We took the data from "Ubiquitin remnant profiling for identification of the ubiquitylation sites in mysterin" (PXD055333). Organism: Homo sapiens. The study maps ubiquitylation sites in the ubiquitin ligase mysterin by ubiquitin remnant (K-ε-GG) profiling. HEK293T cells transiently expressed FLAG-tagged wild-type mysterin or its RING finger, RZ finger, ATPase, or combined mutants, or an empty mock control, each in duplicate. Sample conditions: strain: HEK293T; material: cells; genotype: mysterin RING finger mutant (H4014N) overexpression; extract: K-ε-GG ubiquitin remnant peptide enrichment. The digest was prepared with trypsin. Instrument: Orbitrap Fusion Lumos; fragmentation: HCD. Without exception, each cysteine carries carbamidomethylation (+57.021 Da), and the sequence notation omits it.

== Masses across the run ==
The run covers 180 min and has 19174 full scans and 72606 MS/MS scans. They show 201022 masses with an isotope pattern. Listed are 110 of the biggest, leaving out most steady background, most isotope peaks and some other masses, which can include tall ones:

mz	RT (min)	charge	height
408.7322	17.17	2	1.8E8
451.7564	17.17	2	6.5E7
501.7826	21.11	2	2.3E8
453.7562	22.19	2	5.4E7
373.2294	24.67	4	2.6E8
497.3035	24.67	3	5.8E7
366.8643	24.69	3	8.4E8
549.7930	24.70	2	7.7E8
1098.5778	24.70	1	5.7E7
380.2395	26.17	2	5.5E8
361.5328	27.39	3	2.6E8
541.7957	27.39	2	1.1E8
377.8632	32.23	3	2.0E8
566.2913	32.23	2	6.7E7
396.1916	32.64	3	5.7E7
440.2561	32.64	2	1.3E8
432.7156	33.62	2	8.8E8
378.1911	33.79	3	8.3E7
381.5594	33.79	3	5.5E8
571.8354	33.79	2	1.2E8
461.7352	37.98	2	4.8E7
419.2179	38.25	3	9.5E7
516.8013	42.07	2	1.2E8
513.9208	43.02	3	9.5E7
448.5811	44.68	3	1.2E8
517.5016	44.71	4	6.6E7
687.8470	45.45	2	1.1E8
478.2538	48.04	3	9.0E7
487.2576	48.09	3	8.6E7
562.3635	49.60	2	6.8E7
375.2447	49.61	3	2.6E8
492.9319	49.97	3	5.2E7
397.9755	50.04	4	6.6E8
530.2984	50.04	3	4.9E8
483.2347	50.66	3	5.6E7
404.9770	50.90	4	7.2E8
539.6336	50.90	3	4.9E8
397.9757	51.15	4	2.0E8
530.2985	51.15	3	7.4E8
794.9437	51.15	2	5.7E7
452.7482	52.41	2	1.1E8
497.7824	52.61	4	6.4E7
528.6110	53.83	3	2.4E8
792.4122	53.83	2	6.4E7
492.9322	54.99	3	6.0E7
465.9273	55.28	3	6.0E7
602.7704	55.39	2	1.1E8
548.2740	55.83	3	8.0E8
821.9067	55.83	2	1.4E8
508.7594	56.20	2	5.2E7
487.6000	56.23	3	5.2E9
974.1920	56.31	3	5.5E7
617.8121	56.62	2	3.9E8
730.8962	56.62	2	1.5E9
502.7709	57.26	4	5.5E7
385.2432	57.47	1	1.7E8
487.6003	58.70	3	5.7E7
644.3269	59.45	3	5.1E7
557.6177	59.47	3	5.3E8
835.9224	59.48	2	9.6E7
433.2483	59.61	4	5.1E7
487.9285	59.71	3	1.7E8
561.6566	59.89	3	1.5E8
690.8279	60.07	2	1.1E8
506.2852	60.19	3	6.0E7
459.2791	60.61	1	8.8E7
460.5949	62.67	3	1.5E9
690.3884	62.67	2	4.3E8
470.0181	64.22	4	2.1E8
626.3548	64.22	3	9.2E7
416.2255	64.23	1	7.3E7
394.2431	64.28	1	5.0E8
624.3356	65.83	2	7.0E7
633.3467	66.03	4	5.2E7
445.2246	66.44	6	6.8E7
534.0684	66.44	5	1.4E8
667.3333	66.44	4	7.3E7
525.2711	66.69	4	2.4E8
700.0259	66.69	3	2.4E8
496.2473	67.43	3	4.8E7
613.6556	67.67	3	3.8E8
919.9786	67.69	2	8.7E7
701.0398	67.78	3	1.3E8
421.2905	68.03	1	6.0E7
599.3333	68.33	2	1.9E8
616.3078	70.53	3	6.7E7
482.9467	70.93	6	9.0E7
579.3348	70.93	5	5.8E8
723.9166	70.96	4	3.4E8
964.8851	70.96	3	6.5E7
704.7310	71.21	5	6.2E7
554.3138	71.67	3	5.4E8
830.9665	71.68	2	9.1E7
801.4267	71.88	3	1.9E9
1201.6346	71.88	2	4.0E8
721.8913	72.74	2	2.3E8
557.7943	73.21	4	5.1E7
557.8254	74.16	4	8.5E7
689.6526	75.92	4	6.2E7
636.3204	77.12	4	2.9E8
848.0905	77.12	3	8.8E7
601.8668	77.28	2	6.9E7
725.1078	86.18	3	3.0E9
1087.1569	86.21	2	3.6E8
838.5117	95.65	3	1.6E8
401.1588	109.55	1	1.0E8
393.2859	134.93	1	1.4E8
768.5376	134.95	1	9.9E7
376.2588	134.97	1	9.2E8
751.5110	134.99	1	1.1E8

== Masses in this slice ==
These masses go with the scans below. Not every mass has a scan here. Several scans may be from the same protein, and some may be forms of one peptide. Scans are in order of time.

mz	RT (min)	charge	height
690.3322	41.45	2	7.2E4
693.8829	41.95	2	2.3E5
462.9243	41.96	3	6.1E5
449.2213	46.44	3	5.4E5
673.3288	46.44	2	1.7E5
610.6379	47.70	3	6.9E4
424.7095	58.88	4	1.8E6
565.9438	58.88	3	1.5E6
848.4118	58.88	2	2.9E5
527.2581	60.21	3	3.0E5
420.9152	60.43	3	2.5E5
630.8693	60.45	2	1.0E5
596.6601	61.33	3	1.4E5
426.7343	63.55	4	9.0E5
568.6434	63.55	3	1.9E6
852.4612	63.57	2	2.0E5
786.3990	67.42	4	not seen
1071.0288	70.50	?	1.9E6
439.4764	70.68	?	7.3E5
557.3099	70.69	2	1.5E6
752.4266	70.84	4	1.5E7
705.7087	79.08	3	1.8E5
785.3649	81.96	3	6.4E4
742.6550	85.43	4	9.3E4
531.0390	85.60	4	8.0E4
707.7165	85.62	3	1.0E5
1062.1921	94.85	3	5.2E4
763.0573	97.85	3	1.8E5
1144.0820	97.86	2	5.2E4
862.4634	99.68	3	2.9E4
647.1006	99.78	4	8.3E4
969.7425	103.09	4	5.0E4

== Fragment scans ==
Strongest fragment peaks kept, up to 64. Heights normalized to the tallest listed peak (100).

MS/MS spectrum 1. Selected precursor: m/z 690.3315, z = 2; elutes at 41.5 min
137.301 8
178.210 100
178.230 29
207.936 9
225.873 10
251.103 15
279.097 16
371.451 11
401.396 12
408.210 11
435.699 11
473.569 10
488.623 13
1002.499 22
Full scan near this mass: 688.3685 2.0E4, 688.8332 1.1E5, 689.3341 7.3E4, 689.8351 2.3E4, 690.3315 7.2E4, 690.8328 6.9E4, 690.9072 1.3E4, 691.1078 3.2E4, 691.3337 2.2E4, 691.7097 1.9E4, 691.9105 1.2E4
Best candidate: DYVAK(gg)GEDVNR
Assignment confidence: low, 60%
From: Myotrophin (MTPN, P58546), if the peptide is right
Interpreted peaks:
  1002.499 y8
  279.097 b2
  251.103 a2

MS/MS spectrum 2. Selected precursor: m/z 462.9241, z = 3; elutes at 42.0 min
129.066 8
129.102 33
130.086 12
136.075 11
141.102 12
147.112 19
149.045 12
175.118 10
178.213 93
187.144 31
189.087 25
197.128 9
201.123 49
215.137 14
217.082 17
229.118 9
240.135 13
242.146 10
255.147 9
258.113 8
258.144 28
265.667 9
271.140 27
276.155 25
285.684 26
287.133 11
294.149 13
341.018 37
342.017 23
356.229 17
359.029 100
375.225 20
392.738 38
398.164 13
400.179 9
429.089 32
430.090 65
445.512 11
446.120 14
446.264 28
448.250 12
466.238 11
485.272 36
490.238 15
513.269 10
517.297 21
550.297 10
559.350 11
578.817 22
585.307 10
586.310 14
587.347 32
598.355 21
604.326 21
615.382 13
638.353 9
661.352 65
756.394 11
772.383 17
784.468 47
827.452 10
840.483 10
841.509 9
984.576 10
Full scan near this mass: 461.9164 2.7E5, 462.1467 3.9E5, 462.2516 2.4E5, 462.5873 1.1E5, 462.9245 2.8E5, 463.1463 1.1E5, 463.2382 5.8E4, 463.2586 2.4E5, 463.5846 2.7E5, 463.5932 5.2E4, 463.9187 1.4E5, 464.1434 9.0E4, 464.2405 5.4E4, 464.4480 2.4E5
Best candidate: LK(gg)ELQGSAAVEK
Assignment confidence: very high, 99%
From: Monoacylglycerol lipase ABHD6 (ABHD6, Q9BV23)
Interpreted peaks:
  147.112 y1
  276.155 y2
  375.225 y3
  446.264 y4
  517.297 y5
  604.326 y6
  661.352 y7
  356.229 b2
  485.272 b3
  598.355 b4
  129.102 y1-H2O
  130.086 y1-NH3
  258.144 y2-H2O
  772.383 y8-NH3
  287.133 int. GSAA

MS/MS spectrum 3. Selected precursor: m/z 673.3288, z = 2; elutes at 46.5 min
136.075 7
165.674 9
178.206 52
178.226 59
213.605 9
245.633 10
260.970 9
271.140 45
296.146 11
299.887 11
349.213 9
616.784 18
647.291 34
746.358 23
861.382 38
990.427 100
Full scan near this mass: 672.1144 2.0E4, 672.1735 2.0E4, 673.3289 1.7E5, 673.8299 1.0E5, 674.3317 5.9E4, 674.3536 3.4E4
Best candidate: IK(gg)EDVGDNWR
Assignment confidence: very high, 99%
From: Protein Hook homolog 1 (HOOK1, Q9UJC3)
Interpreted peaks:
  647.291 y5
  746.358 y6
  861.382 y7
  990.427 y8
  616.784 y9^2

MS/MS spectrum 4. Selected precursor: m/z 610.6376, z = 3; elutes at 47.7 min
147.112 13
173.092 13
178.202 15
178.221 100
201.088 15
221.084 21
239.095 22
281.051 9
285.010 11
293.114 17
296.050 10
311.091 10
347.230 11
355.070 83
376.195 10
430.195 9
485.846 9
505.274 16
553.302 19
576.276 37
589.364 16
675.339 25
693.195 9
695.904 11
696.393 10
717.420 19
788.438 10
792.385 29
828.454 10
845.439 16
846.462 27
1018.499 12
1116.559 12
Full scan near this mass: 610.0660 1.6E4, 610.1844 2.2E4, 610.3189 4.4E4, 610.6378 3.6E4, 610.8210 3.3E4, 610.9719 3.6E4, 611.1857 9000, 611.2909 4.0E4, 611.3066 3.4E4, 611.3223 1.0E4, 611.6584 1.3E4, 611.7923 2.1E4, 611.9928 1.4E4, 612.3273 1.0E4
Best candidate: AEAAEK(gg)GDVGLVAENSR
Assignment confidence: high, 90%
From: DNA ligase 1 (LIG1, P18858)
Interpreted peaks:
  376.195 y3
  576.276 y5
  675.339 y6
  788.438 y7
  845.439 y8
  1116.559 y11
  201.088 b2
  173.092 a2

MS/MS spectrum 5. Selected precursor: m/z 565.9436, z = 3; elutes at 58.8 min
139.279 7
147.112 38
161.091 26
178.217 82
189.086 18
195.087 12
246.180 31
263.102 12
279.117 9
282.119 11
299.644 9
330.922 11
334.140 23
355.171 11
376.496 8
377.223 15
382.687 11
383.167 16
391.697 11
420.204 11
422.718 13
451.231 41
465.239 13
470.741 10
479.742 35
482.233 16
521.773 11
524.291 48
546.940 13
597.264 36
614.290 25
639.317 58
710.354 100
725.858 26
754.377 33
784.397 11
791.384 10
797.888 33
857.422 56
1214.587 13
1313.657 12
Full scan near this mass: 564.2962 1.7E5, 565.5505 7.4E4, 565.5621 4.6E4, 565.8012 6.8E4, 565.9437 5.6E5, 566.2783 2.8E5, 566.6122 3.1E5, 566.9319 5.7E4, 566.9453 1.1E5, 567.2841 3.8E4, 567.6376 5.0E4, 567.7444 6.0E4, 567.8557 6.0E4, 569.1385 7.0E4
Best candidate: TSGHVDK(gg)FADFMVK
Assignment confidence: very high, 99%
From: Glycine--tRNA ligase (GARS1, P41250)
Interpreted peaks:
  147.112 y1
  246.180 y2
  377.223 y3
  524.291 y4
  639.317 y5
  710.354 y6
  857.422 y7
  1214.587 y9
  1313.657 y10
  725.858 y11^2
  754.377 y12^2
  797.888 y13^2
  189.086 b2
  383.167 b4
  482.233 b5
  597.264 b6
  420.204 b7^2
  161.091 a2
  355.171 a4
  195.087 int. GH
  263.102 int. DF
  279.117 int. FM
  282.119 int. SGH
  334.140 int. FAD

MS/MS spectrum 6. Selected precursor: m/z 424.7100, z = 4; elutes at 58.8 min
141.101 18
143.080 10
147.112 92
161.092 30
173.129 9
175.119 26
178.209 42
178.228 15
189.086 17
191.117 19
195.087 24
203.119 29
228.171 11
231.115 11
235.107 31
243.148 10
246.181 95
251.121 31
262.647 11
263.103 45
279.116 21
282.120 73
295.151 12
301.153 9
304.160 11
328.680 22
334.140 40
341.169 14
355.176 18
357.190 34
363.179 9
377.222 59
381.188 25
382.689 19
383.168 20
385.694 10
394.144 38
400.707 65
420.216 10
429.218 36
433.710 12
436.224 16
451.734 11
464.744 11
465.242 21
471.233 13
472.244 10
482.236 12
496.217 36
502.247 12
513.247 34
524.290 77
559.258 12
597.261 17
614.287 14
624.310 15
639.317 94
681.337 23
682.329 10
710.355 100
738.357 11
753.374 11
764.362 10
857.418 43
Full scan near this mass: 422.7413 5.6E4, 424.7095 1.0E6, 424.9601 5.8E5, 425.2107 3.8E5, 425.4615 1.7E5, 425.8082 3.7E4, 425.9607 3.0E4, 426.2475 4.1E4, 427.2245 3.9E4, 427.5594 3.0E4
Same neutral mass as scan 5, at another charge and at about the same time. The peaks in common include that scan's b6, y1, y2, y3, y4, y5, y6 and y7.
Best candidate: TSGHVDK(gg)FADFMVK
Assignment confidence: very high, 99%
From: Glycine--tRNA ligase (GARS1, P41250)
Interpreted peaks:
  147.112 y1
  246.181 y2
  377.222 y3
  524.290 y4
  262.647 y4^2
  639.317 y5
  710.355 y6
  857.418 y7
  429.218 y7^2
  189.086 b2
  383.168 b4
  482.236 b5
  597.261 b6
  228.171 y2-H2O
  161.092 a2
  355.176 a4
  195.087 int. GH
  203.119 int. MV-CO
  231.115 int. MV
  235.107 int. DF-CO
  251.121 int. FM-CO
  263.103 int. DF
  279.116 int. FM
  282.120 int. SGH
  334.140 int. FAD
  381.188 int. SGHV
  394.144 int. DFM

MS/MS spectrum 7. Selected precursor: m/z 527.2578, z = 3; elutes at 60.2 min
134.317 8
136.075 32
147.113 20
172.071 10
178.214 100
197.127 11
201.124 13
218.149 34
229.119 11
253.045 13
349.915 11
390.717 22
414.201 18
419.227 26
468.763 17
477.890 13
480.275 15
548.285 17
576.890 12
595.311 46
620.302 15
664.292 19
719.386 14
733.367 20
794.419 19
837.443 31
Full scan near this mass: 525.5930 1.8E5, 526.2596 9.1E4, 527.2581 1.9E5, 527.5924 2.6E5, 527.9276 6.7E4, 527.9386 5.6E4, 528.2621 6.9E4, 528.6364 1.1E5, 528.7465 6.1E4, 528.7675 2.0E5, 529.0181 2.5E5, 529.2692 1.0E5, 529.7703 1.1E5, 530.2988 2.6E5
Best candidate: NGDLDEVK(gg)DYVAK
Assignment confidence: very high, 99%
From: Myotrophin (MTPN, P58546)
Interpreted peaks:
  147.113 y1
  218.149 y2
  480.275 y4
  595.311 y5
  837.443 y6
  419.227 y6^2
  468.763 y7^2
  733.367 y12^2
  172.071 b2
  201.124 y2-NH3
  229.119 int. DL
  620.302 int. VK(gg)DY
  136.075 imm. Y

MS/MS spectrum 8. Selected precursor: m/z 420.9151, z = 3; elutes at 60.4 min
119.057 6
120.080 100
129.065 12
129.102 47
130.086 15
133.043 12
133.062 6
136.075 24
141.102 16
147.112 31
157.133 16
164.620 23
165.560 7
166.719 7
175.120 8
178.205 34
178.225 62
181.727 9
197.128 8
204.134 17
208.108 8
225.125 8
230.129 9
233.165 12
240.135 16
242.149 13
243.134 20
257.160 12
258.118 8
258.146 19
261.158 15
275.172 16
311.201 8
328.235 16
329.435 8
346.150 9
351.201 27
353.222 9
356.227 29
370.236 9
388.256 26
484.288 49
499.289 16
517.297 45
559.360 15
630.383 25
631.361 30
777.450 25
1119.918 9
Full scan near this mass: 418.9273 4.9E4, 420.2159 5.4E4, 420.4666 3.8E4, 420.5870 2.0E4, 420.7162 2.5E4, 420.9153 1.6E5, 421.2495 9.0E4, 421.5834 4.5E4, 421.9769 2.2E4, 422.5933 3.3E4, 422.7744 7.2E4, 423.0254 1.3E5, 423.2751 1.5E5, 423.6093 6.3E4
Best candidate: K(gg)LQFLELQK
Assignment confidence: very high, 99%
From: RAD50-interacting protein 1 (RINT1, Q6NUQ1)
Interpreted peaks:
  147.112 y1
  275.172 y2
  388.256 y3
  517.297 y4
  630.383 y5
  777.450 y6
  356.227 b2
  484.288 b3
  631.361 b4
  129.102 y1-H2O
  130.086 y1-NH3
  257.160 y2-H2O
  258.146 y2-NH3
  499.289 y4-H2O
  328.235 a2
  225.125 int. LE-H2O
  233.165 int. FL-CO
  242.149 int. LQ
  243.134 int. LE
  261.158 int. FL
  120.080 imm. F

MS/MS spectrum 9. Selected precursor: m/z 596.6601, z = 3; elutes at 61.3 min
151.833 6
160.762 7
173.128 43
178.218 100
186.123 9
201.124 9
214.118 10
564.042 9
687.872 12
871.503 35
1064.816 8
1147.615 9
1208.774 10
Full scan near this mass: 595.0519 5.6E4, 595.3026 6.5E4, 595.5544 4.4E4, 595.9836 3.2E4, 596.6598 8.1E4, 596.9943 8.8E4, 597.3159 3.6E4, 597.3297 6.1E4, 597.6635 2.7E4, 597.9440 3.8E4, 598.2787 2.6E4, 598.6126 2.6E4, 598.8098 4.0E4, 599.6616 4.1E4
Best candidate: TVNVVQFEPSK(gg)GAIGK
Assignment confidence: high, 85%
Not ruled out: TVNVVQFEPSKGAIGK(gg) (very low, 5%)
From: Glycine--tRNA ligase (GARS1, P41250)
Interpreted peaks (best match):
  871.503 y8
  1147.615 y10
  687.872 y12^2
  201.124 b2
  186.123 y2-H2O
  173.128 a2
  214.118 int. VN

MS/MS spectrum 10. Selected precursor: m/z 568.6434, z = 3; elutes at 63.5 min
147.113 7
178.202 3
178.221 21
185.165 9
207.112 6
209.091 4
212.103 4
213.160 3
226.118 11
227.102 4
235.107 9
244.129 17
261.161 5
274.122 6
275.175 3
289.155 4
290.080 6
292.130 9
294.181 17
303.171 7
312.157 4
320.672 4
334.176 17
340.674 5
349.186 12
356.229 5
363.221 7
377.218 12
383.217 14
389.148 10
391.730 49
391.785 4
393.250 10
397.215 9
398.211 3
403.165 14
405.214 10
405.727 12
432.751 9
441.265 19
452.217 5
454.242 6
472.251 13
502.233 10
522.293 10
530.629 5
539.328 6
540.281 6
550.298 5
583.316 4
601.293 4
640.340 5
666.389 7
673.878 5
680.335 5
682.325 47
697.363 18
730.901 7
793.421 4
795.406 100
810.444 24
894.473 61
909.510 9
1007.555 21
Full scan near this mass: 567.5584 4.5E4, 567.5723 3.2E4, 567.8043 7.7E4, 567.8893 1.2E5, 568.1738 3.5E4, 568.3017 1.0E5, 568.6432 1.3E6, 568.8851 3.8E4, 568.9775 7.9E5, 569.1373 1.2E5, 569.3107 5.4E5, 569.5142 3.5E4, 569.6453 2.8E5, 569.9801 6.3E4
Best candidate: KDPNK(gg)LVLCEVFK
Assignment confidence: very high, 99%
From: Glutamine synthetase (GLUL, P15104)
Interpreted peaks:
  147.113 y1
  294.181 y2
  393.250 y3
  522.293 y4
  682.325 y5
  795.406 y6
  398.211 y6^2
  894.473 y7
  1007.555 y8
  730.901 y11^2
  244.129 b2
  697.363 b5
  349.186 b5^2
  810.444 b6
  405.727 b6^2
  909.510 b7
  226.118 b2-H2O
  227.102 b2-NH3
  680.335 b5-NH3
  340.674 b5-NH3^2
  793.421 b6-NH3
  397.215 b6-NH3^2
  185.165 int. LV-CO
  212.103 int. PN
  213.160 int. LV
  274.122 int. LC
  290.080 int. CE
  356.229 int. K(gg)L
  389.148 int. CEV
  403.165 int. LCE
  454.242 int. PNK(gg)
  502.233 int. VLCE
  666.389 int. PNK(gg)LV

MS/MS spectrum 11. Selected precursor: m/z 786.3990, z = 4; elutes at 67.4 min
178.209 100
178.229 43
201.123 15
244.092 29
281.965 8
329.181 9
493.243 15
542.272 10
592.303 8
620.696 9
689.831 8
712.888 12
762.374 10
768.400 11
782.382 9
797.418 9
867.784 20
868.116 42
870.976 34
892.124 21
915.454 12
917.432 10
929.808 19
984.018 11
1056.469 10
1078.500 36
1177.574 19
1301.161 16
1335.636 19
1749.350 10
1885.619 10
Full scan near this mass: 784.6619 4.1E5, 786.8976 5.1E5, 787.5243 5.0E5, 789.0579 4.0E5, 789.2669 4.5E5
Best candidate: GADINAPDK(gg)HHITPLLSAVYEGHVSCVK
Assignment confidence: high, 90%
From: Myotrophin (MTPN, P58546)
Interpreted peaks:
  493.243 y4
  592.303 y5
  1078.500 y9
  1177.574 y10
  1335.636 y12
  1301.161 y22^2
  867.784 y22^3
  244.092 b3
  782.382 b14-H2O^2
  868.116 y22^3+i

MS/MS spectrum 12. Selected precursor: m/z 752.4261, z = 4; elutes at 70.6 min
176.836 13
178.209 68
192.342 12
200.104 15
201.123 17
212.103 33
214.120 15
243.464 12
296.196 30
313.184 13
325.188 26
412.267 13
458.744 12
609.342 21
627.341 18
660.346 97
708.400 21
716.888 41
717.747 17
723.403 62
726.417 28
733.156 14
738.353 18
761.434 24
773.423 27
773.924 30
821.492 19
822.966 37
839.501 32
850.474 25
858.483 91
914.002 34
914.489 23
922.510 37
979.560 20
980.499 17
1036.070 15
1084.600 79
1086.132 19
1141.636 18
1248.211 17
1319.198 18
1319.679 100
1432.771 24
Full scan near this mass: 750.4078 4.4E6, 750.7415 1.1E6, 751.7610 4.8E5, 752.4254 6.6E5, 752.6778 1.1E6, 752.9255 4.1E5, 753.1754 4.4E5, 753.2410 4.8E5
Best candidate: no reliable match

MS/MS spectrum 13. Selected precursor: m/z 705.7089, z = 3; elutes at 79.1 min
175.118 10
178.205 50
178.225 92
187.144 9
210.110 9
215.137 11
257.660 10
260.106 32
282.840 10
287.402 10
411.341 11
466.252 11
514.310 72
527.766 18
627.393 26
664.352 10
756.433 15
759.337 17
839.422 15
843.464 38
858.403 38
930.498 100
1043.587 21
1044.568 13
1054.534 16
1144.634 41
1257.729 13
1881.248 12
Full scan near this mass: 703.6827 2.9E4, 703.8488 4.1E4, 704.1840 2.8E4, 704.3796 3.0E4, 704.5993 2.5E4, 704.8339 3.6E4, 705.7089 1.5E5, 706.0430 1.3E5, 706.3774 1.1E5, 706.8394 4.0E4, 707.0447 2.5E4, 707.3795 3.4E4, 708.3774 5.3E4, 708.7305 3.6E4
Best candidate: MQLEEQVLTISSEIPK(gg)R
Assignment confidence: very high, 99%
From: RAD50-interacting protein 1 (RINT1, Q6NUQ1)
Interpreted peaks:
  175.118 y1
  514.310 y3
  257.660 y3^2
  627.393 y4
  756.433 y5
  843.464 y6
  930.498 y7
  1043.587 y8
  1144.634 y9
  1257.729 y10
  260.106 b2
  759.337 b6
  858.403 b7
  1054.534 b9-H2O

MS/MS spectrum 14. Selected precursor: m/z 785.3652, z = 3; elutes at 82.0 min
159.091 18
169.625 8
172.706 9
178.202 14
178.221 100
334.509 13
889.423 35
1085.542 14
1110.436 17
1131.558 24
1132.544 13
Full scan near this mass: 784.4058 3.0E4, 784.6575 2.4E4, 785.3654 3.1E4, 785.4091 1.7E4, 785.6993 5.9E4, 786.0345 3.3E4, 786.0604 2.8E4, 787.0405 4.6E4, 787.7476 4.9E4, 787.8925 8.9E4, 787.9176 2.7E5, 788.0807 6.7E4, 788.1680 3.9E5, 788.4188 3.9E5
Best candidate: (ac)-CDKEFMWALK(gg)NGDLDEVK
Assignment confidence: low, 60%
From: Myotrophin (MTPN, P58546), if the peptide is right
Interpreted peaks:
  889.423 y8
  1131.558 y9
  1110.436 b8
  159.091 imm. W

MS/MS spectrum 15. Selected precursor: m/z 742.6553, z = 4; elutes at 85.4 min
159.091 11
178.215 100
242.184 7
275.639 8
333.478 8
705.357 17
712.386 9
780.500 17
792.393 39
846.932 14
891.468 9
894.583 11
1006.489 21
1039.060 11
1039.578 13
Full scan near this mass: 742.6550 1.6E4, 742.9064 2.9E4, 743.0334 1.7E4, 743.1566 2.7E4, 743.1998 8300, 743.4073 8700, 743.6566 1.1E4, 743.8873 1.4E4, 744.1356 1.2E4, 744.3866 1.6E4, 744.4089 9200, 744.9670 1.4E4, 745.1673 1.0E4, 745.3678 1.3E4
Best candidate: IKVPTQIIWGK(gg)QDQVLDVSGADMLAK
Assignment confidence: low, 60%
From: Monoacylglycerol lipase ABHD6 (ABHD6, Q9BV23), if the peptide is right
Interpreted peaks:
  705.357 y7
  792.393 y8
  891.468 y9
  1006.489 y10
  242.184 b2
  780.500 b7
  1039.060 b17^2
  159.091 imm. W

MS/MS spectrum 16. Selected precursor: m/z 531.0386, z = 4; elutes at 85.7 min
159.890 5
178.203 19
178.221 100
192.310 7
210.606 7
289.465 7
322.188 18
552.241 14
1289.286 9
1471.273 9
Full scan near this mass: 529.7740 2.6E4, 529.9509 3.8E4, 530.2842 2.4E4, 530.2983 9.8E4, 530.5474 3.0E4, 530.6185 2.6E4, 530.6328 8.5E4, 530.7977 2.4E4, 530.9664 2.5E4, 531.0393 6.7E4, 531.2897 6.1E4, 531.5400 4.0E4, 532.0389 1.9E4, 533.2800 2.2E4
Best candidate: K(gg)LQFLELQKDLVDDFR
Assignment confidence: very low, 35%
Not ruled out: KLQFLELQK(gg)DLVDDFR (very low, 25%)
From: RAD50-interacting protein 1 (RINT1, Q6NUQ1), if the peptide is right
Interpreted peaks (best match):
  322.188 y2
  552.241 y4

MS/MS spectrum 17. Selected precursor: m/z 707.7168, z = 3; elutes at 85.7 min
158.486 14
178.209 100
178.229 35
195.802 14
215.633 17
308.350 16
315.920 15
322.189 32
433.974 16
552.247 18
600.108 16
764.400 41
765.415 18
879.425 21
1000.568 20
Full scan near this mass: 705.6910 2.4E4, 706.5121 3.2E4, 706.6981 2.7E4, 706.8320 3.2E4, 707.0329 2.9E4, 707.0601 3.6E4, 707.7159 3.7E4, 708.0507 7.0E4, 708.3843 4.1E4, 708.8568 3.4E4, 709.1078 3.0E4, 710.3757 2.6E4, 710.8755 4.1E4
Best candidate: KLQFLELQK(gg)DLVDDFR
Assignment confidence: low, 50%
Not ruled out: K(gg)LQFLELQKDLVDDFR (low, 40%)
From: RAD50-interacting protein 1 (RINT1, Q6NUQ1)
Interpreted peaks (best match):
  322.189 y2
  552.247 y4
  764.400 y6
  879.425 y7

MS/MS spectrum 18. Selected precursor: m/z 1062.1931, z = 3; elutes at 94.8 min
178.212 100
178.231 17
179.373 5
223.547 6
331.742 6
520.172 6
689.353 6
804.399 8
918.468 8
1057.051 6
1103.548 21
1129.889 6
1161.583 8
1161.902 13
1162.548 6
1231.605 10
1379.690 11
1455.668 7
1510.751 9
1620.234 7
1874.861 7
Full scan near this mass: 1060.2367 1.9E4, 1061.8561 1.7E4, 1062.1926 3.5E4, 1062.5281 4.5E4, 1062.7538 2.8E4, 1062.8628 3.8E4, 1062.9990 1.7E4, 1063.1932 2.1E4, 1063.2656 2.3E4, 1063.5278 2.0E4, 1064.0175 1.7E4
Best candidate: QVYMSLPQGEK(gg)VQAMYIWIDGTGEGLR picked at isotope +1
Assignment confidence: low, 60%
From: Glutamine synthetase (GLUL, P15104), if the peptide is right
Interpreted peaks:
  689.353 y7
  804.399 y8
  1103.548 y10
  1379.690 y12
  1510.751 y13
  1231.605 y21^2

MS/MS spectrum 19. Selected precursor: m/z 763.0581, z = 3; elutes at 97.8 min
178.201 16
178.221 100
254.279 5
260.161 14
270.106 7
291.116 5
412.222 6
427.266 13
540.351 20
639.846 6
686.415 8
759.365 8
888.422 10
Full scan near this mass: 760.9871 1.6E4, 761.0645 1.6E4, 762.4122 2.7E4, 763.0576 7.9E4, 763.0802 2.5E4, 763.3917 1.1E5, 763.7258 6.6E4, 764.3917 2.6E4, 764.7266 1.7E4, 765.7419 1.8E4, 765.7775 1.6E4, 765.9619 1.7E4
Best candidate: GPDGLTAFEATDNQAIK(gg)ALLQ
Assignment confidence: high, 90%
From: Myotrophin (MTPN, P58546)
Interpreted peaks:
  260.161 y2
  686.415 y5
  270.106 b3
  759.365 b8
  888.422 b9
  427.266 y7-NH3^2
  540.351 int. IK(gg)AL

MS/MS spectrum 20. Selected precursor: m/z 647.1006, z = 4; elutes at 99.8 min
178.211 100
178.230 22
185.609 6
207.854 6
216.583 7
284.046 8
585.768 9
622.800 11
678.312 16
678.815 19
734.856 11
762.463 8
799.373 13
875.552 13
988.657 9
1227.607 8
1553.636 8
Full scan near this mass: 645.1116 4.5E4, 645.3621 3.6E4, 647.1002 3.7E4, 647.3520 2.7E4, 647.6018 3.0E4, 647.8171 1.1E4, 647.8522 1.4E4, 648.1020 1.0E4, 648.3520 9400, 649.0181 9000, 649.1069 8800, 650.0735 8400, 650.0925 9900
Best candidate: K(gg)PLHYAADCGQLEILEFLLLK
Assignment confidence: high, 90%
From: Myotrophin (MTPN, P58546)
Interpreted peaks:
  762.463 y6
  875.552 y7
  988.657 y8
  585.768 b9^2
  678.312 b11^2
  734.856 b12^2
  799.373 b13^2
  678.815 b11^2+i

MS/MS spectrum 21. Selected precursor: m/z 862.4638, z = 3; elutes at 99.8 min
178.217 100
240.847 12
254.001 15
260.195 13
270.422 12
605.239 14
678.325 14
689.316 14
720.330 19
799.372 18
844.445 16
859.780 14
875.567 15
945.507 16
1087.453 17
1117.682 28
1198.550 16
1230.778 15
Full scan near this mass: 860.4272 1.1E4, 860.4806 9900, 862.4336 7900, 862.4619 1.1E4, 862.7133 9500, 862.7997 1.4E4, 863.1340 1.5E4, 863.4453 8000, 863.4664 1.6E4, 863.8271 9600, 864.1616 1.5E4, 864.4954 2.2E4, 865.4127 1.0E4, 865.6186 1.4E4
Same neutral mass as scan 20, at another charge and at about the same time. Shared peaks include scan 20's b11^2, b13^2 and y7.
Best candidate: K(gg)PLHYAADCGQLEILEFLLLK
Assignment confidence: high, 90%
From: Myotrophin (MTPN, P58546)
Interpreted peaks:
  260.195 y2
  875.567 y7
  1117.682 y9
  1230.778 y10
  678.325 b11^2
  799.372 b13^2

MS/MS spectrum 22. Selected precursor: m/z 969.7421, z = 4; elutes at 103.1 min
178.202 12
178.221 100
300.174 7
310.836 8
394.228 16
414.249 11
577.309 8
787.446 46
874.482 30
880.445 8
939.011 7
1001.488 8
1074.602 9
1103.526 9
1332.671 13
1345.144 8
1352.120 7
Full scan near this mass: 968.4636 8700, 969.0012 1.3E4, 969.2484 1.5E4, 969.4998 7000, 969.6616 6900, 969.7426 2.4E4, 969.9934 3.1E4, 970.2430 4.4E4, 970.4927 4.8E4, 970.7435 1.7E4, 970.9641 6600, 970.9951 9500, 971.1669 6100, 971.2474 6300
Best candidate: IDGAVIPDHWLDPSAVWEVK(gg)CADLSLSPIYPAAR
Assignment confidence: low, 60%
From: DNA ligase 1 (LIG1, P18858), if the peptide is right
Interpreted peaks:
  414.249 y4
  577.309 y5
  787.446 y7
  394.228 y7^2
  874.482 y8
  1074.602 y10
  1332.671 b12
  1001.488 b18^2
  1345.144 b23^2
  300.174 int. WL

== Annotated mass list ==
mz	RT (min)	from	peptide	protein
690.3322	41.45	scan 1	DYVAK(gg)GEDVNR (uncertain)	MTPN, if the peptide is right
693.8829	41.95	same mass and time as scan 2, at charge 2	LK(gg)ELQGSAAVEK	ABHD6
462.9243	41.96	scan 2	LK(gg)ELQGSAAVEK	ABHD6
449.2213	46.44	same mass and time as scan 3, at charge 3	IK(gg)EDVGDNWR	HOOK1
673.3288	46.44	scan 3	IK(gg)EDVGDNWR	HOOK1
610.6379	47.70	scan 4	AEAAEK(gg)GDVGLVAENSR	LIG1
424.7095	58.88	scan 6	TSGHVDK(gg)FADFMVK	GARS1
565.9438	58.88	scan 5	TSGHVDK(gg)FADFMVK	GARS1
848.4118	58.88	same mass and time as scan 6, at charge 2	TSGHVDK(gg)FADFMVK	GARS1
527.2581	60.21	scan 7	NGDLDEVK(gg)DYVAK	MTPN
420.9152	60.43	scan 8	K(gg)LQFLELQK	RINT1
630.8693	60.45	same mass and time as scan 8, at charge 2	K(gg)LQFLELQK	RINT1
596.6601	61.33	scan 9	TVNVVQFEPSK(gg)GAIGK (site uncertain)	GARS1
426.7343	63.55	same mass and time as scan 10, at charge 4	KDPNK(gg)LVLCEVFK	GLUL
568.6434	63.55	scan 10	KDPNK(gg)LVLCEVFK	GLUL
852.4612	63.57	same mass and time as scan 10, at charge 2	KDPNK(gg)LVLCEVFK	GLUL
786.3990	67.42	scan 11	GADINAPDK(gg)HHITPLLSAVYEGHVSCVK	MTPN
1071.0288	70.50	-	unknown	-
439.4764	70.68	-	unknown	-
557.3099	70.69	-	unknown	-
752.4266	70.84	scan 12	unknown	-
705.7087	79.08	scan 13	MQLEEQVLTISSEIPK(gg)R	RINT1
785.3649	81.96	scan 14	(ac)-CDKEFMWALK(gg)NGDLDEVK (uncertain)	MTPN, if the peptide is right
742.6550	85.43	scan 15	IKVPTQIIWGK(gg)QDQVLDVSGADMLAK (uncertain)	ABHD6, if the peptide is right
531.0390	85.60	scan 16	K(gg)LQFLELQKDLVDDFR (only a guess)	RINT1, if the peptide is right
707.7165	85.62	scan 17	KLQFLELQK(gg)DLVDDFR (site uncertain)	RINT1
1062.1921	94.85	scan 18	QVYMSLPQGEK(gg)VQAMYIWIDGTGEGLR picked at isotope +1 (uncertain)	GLUL, if the peptide is right
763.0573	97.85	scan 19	GPDGLTAFEATDNQAIK(gg)ALLQ	MTPN
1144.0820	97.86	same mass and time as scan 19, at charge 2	GPDGLTAFEATDNQAIK(gg)ALLQ	MTPN
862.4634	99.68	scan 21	K(gg)PLHYAADCGQLEILEFLLLK	MTPN
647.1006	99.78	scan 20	K(gg)PLHYAADCGQLEILEFLLLK	MTPN
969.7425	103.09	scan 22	IDGAVIPDHWLDPSAVWEVK(gg)CADLSLSPIYPAAR (uncertain)	LIG1, if the peptide is right

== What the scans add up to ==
- Scans 5, 6 and 9: 2 peptides of Glycine--tRNA ligase (GARS1, P41250). These scans cover residues 191-204 and 491-506 of its 739 residues.
- Scans 7, 11, 19, 20 and 21: 4 peptides of Myotrophin (MTPN, P58546). These scans cover residues 12-24, 37-85 and 98-118 of its 118 residues. Scans 1 and 14 may belong here too.
- Scans 8, 13 and 17: 3 peptides of RAD50-interacting protein 1 (RINT1, Q6NUQ1). These scans cover residues 86-102 and 502-517 of its 792 residues. Scan 16 may belong here too.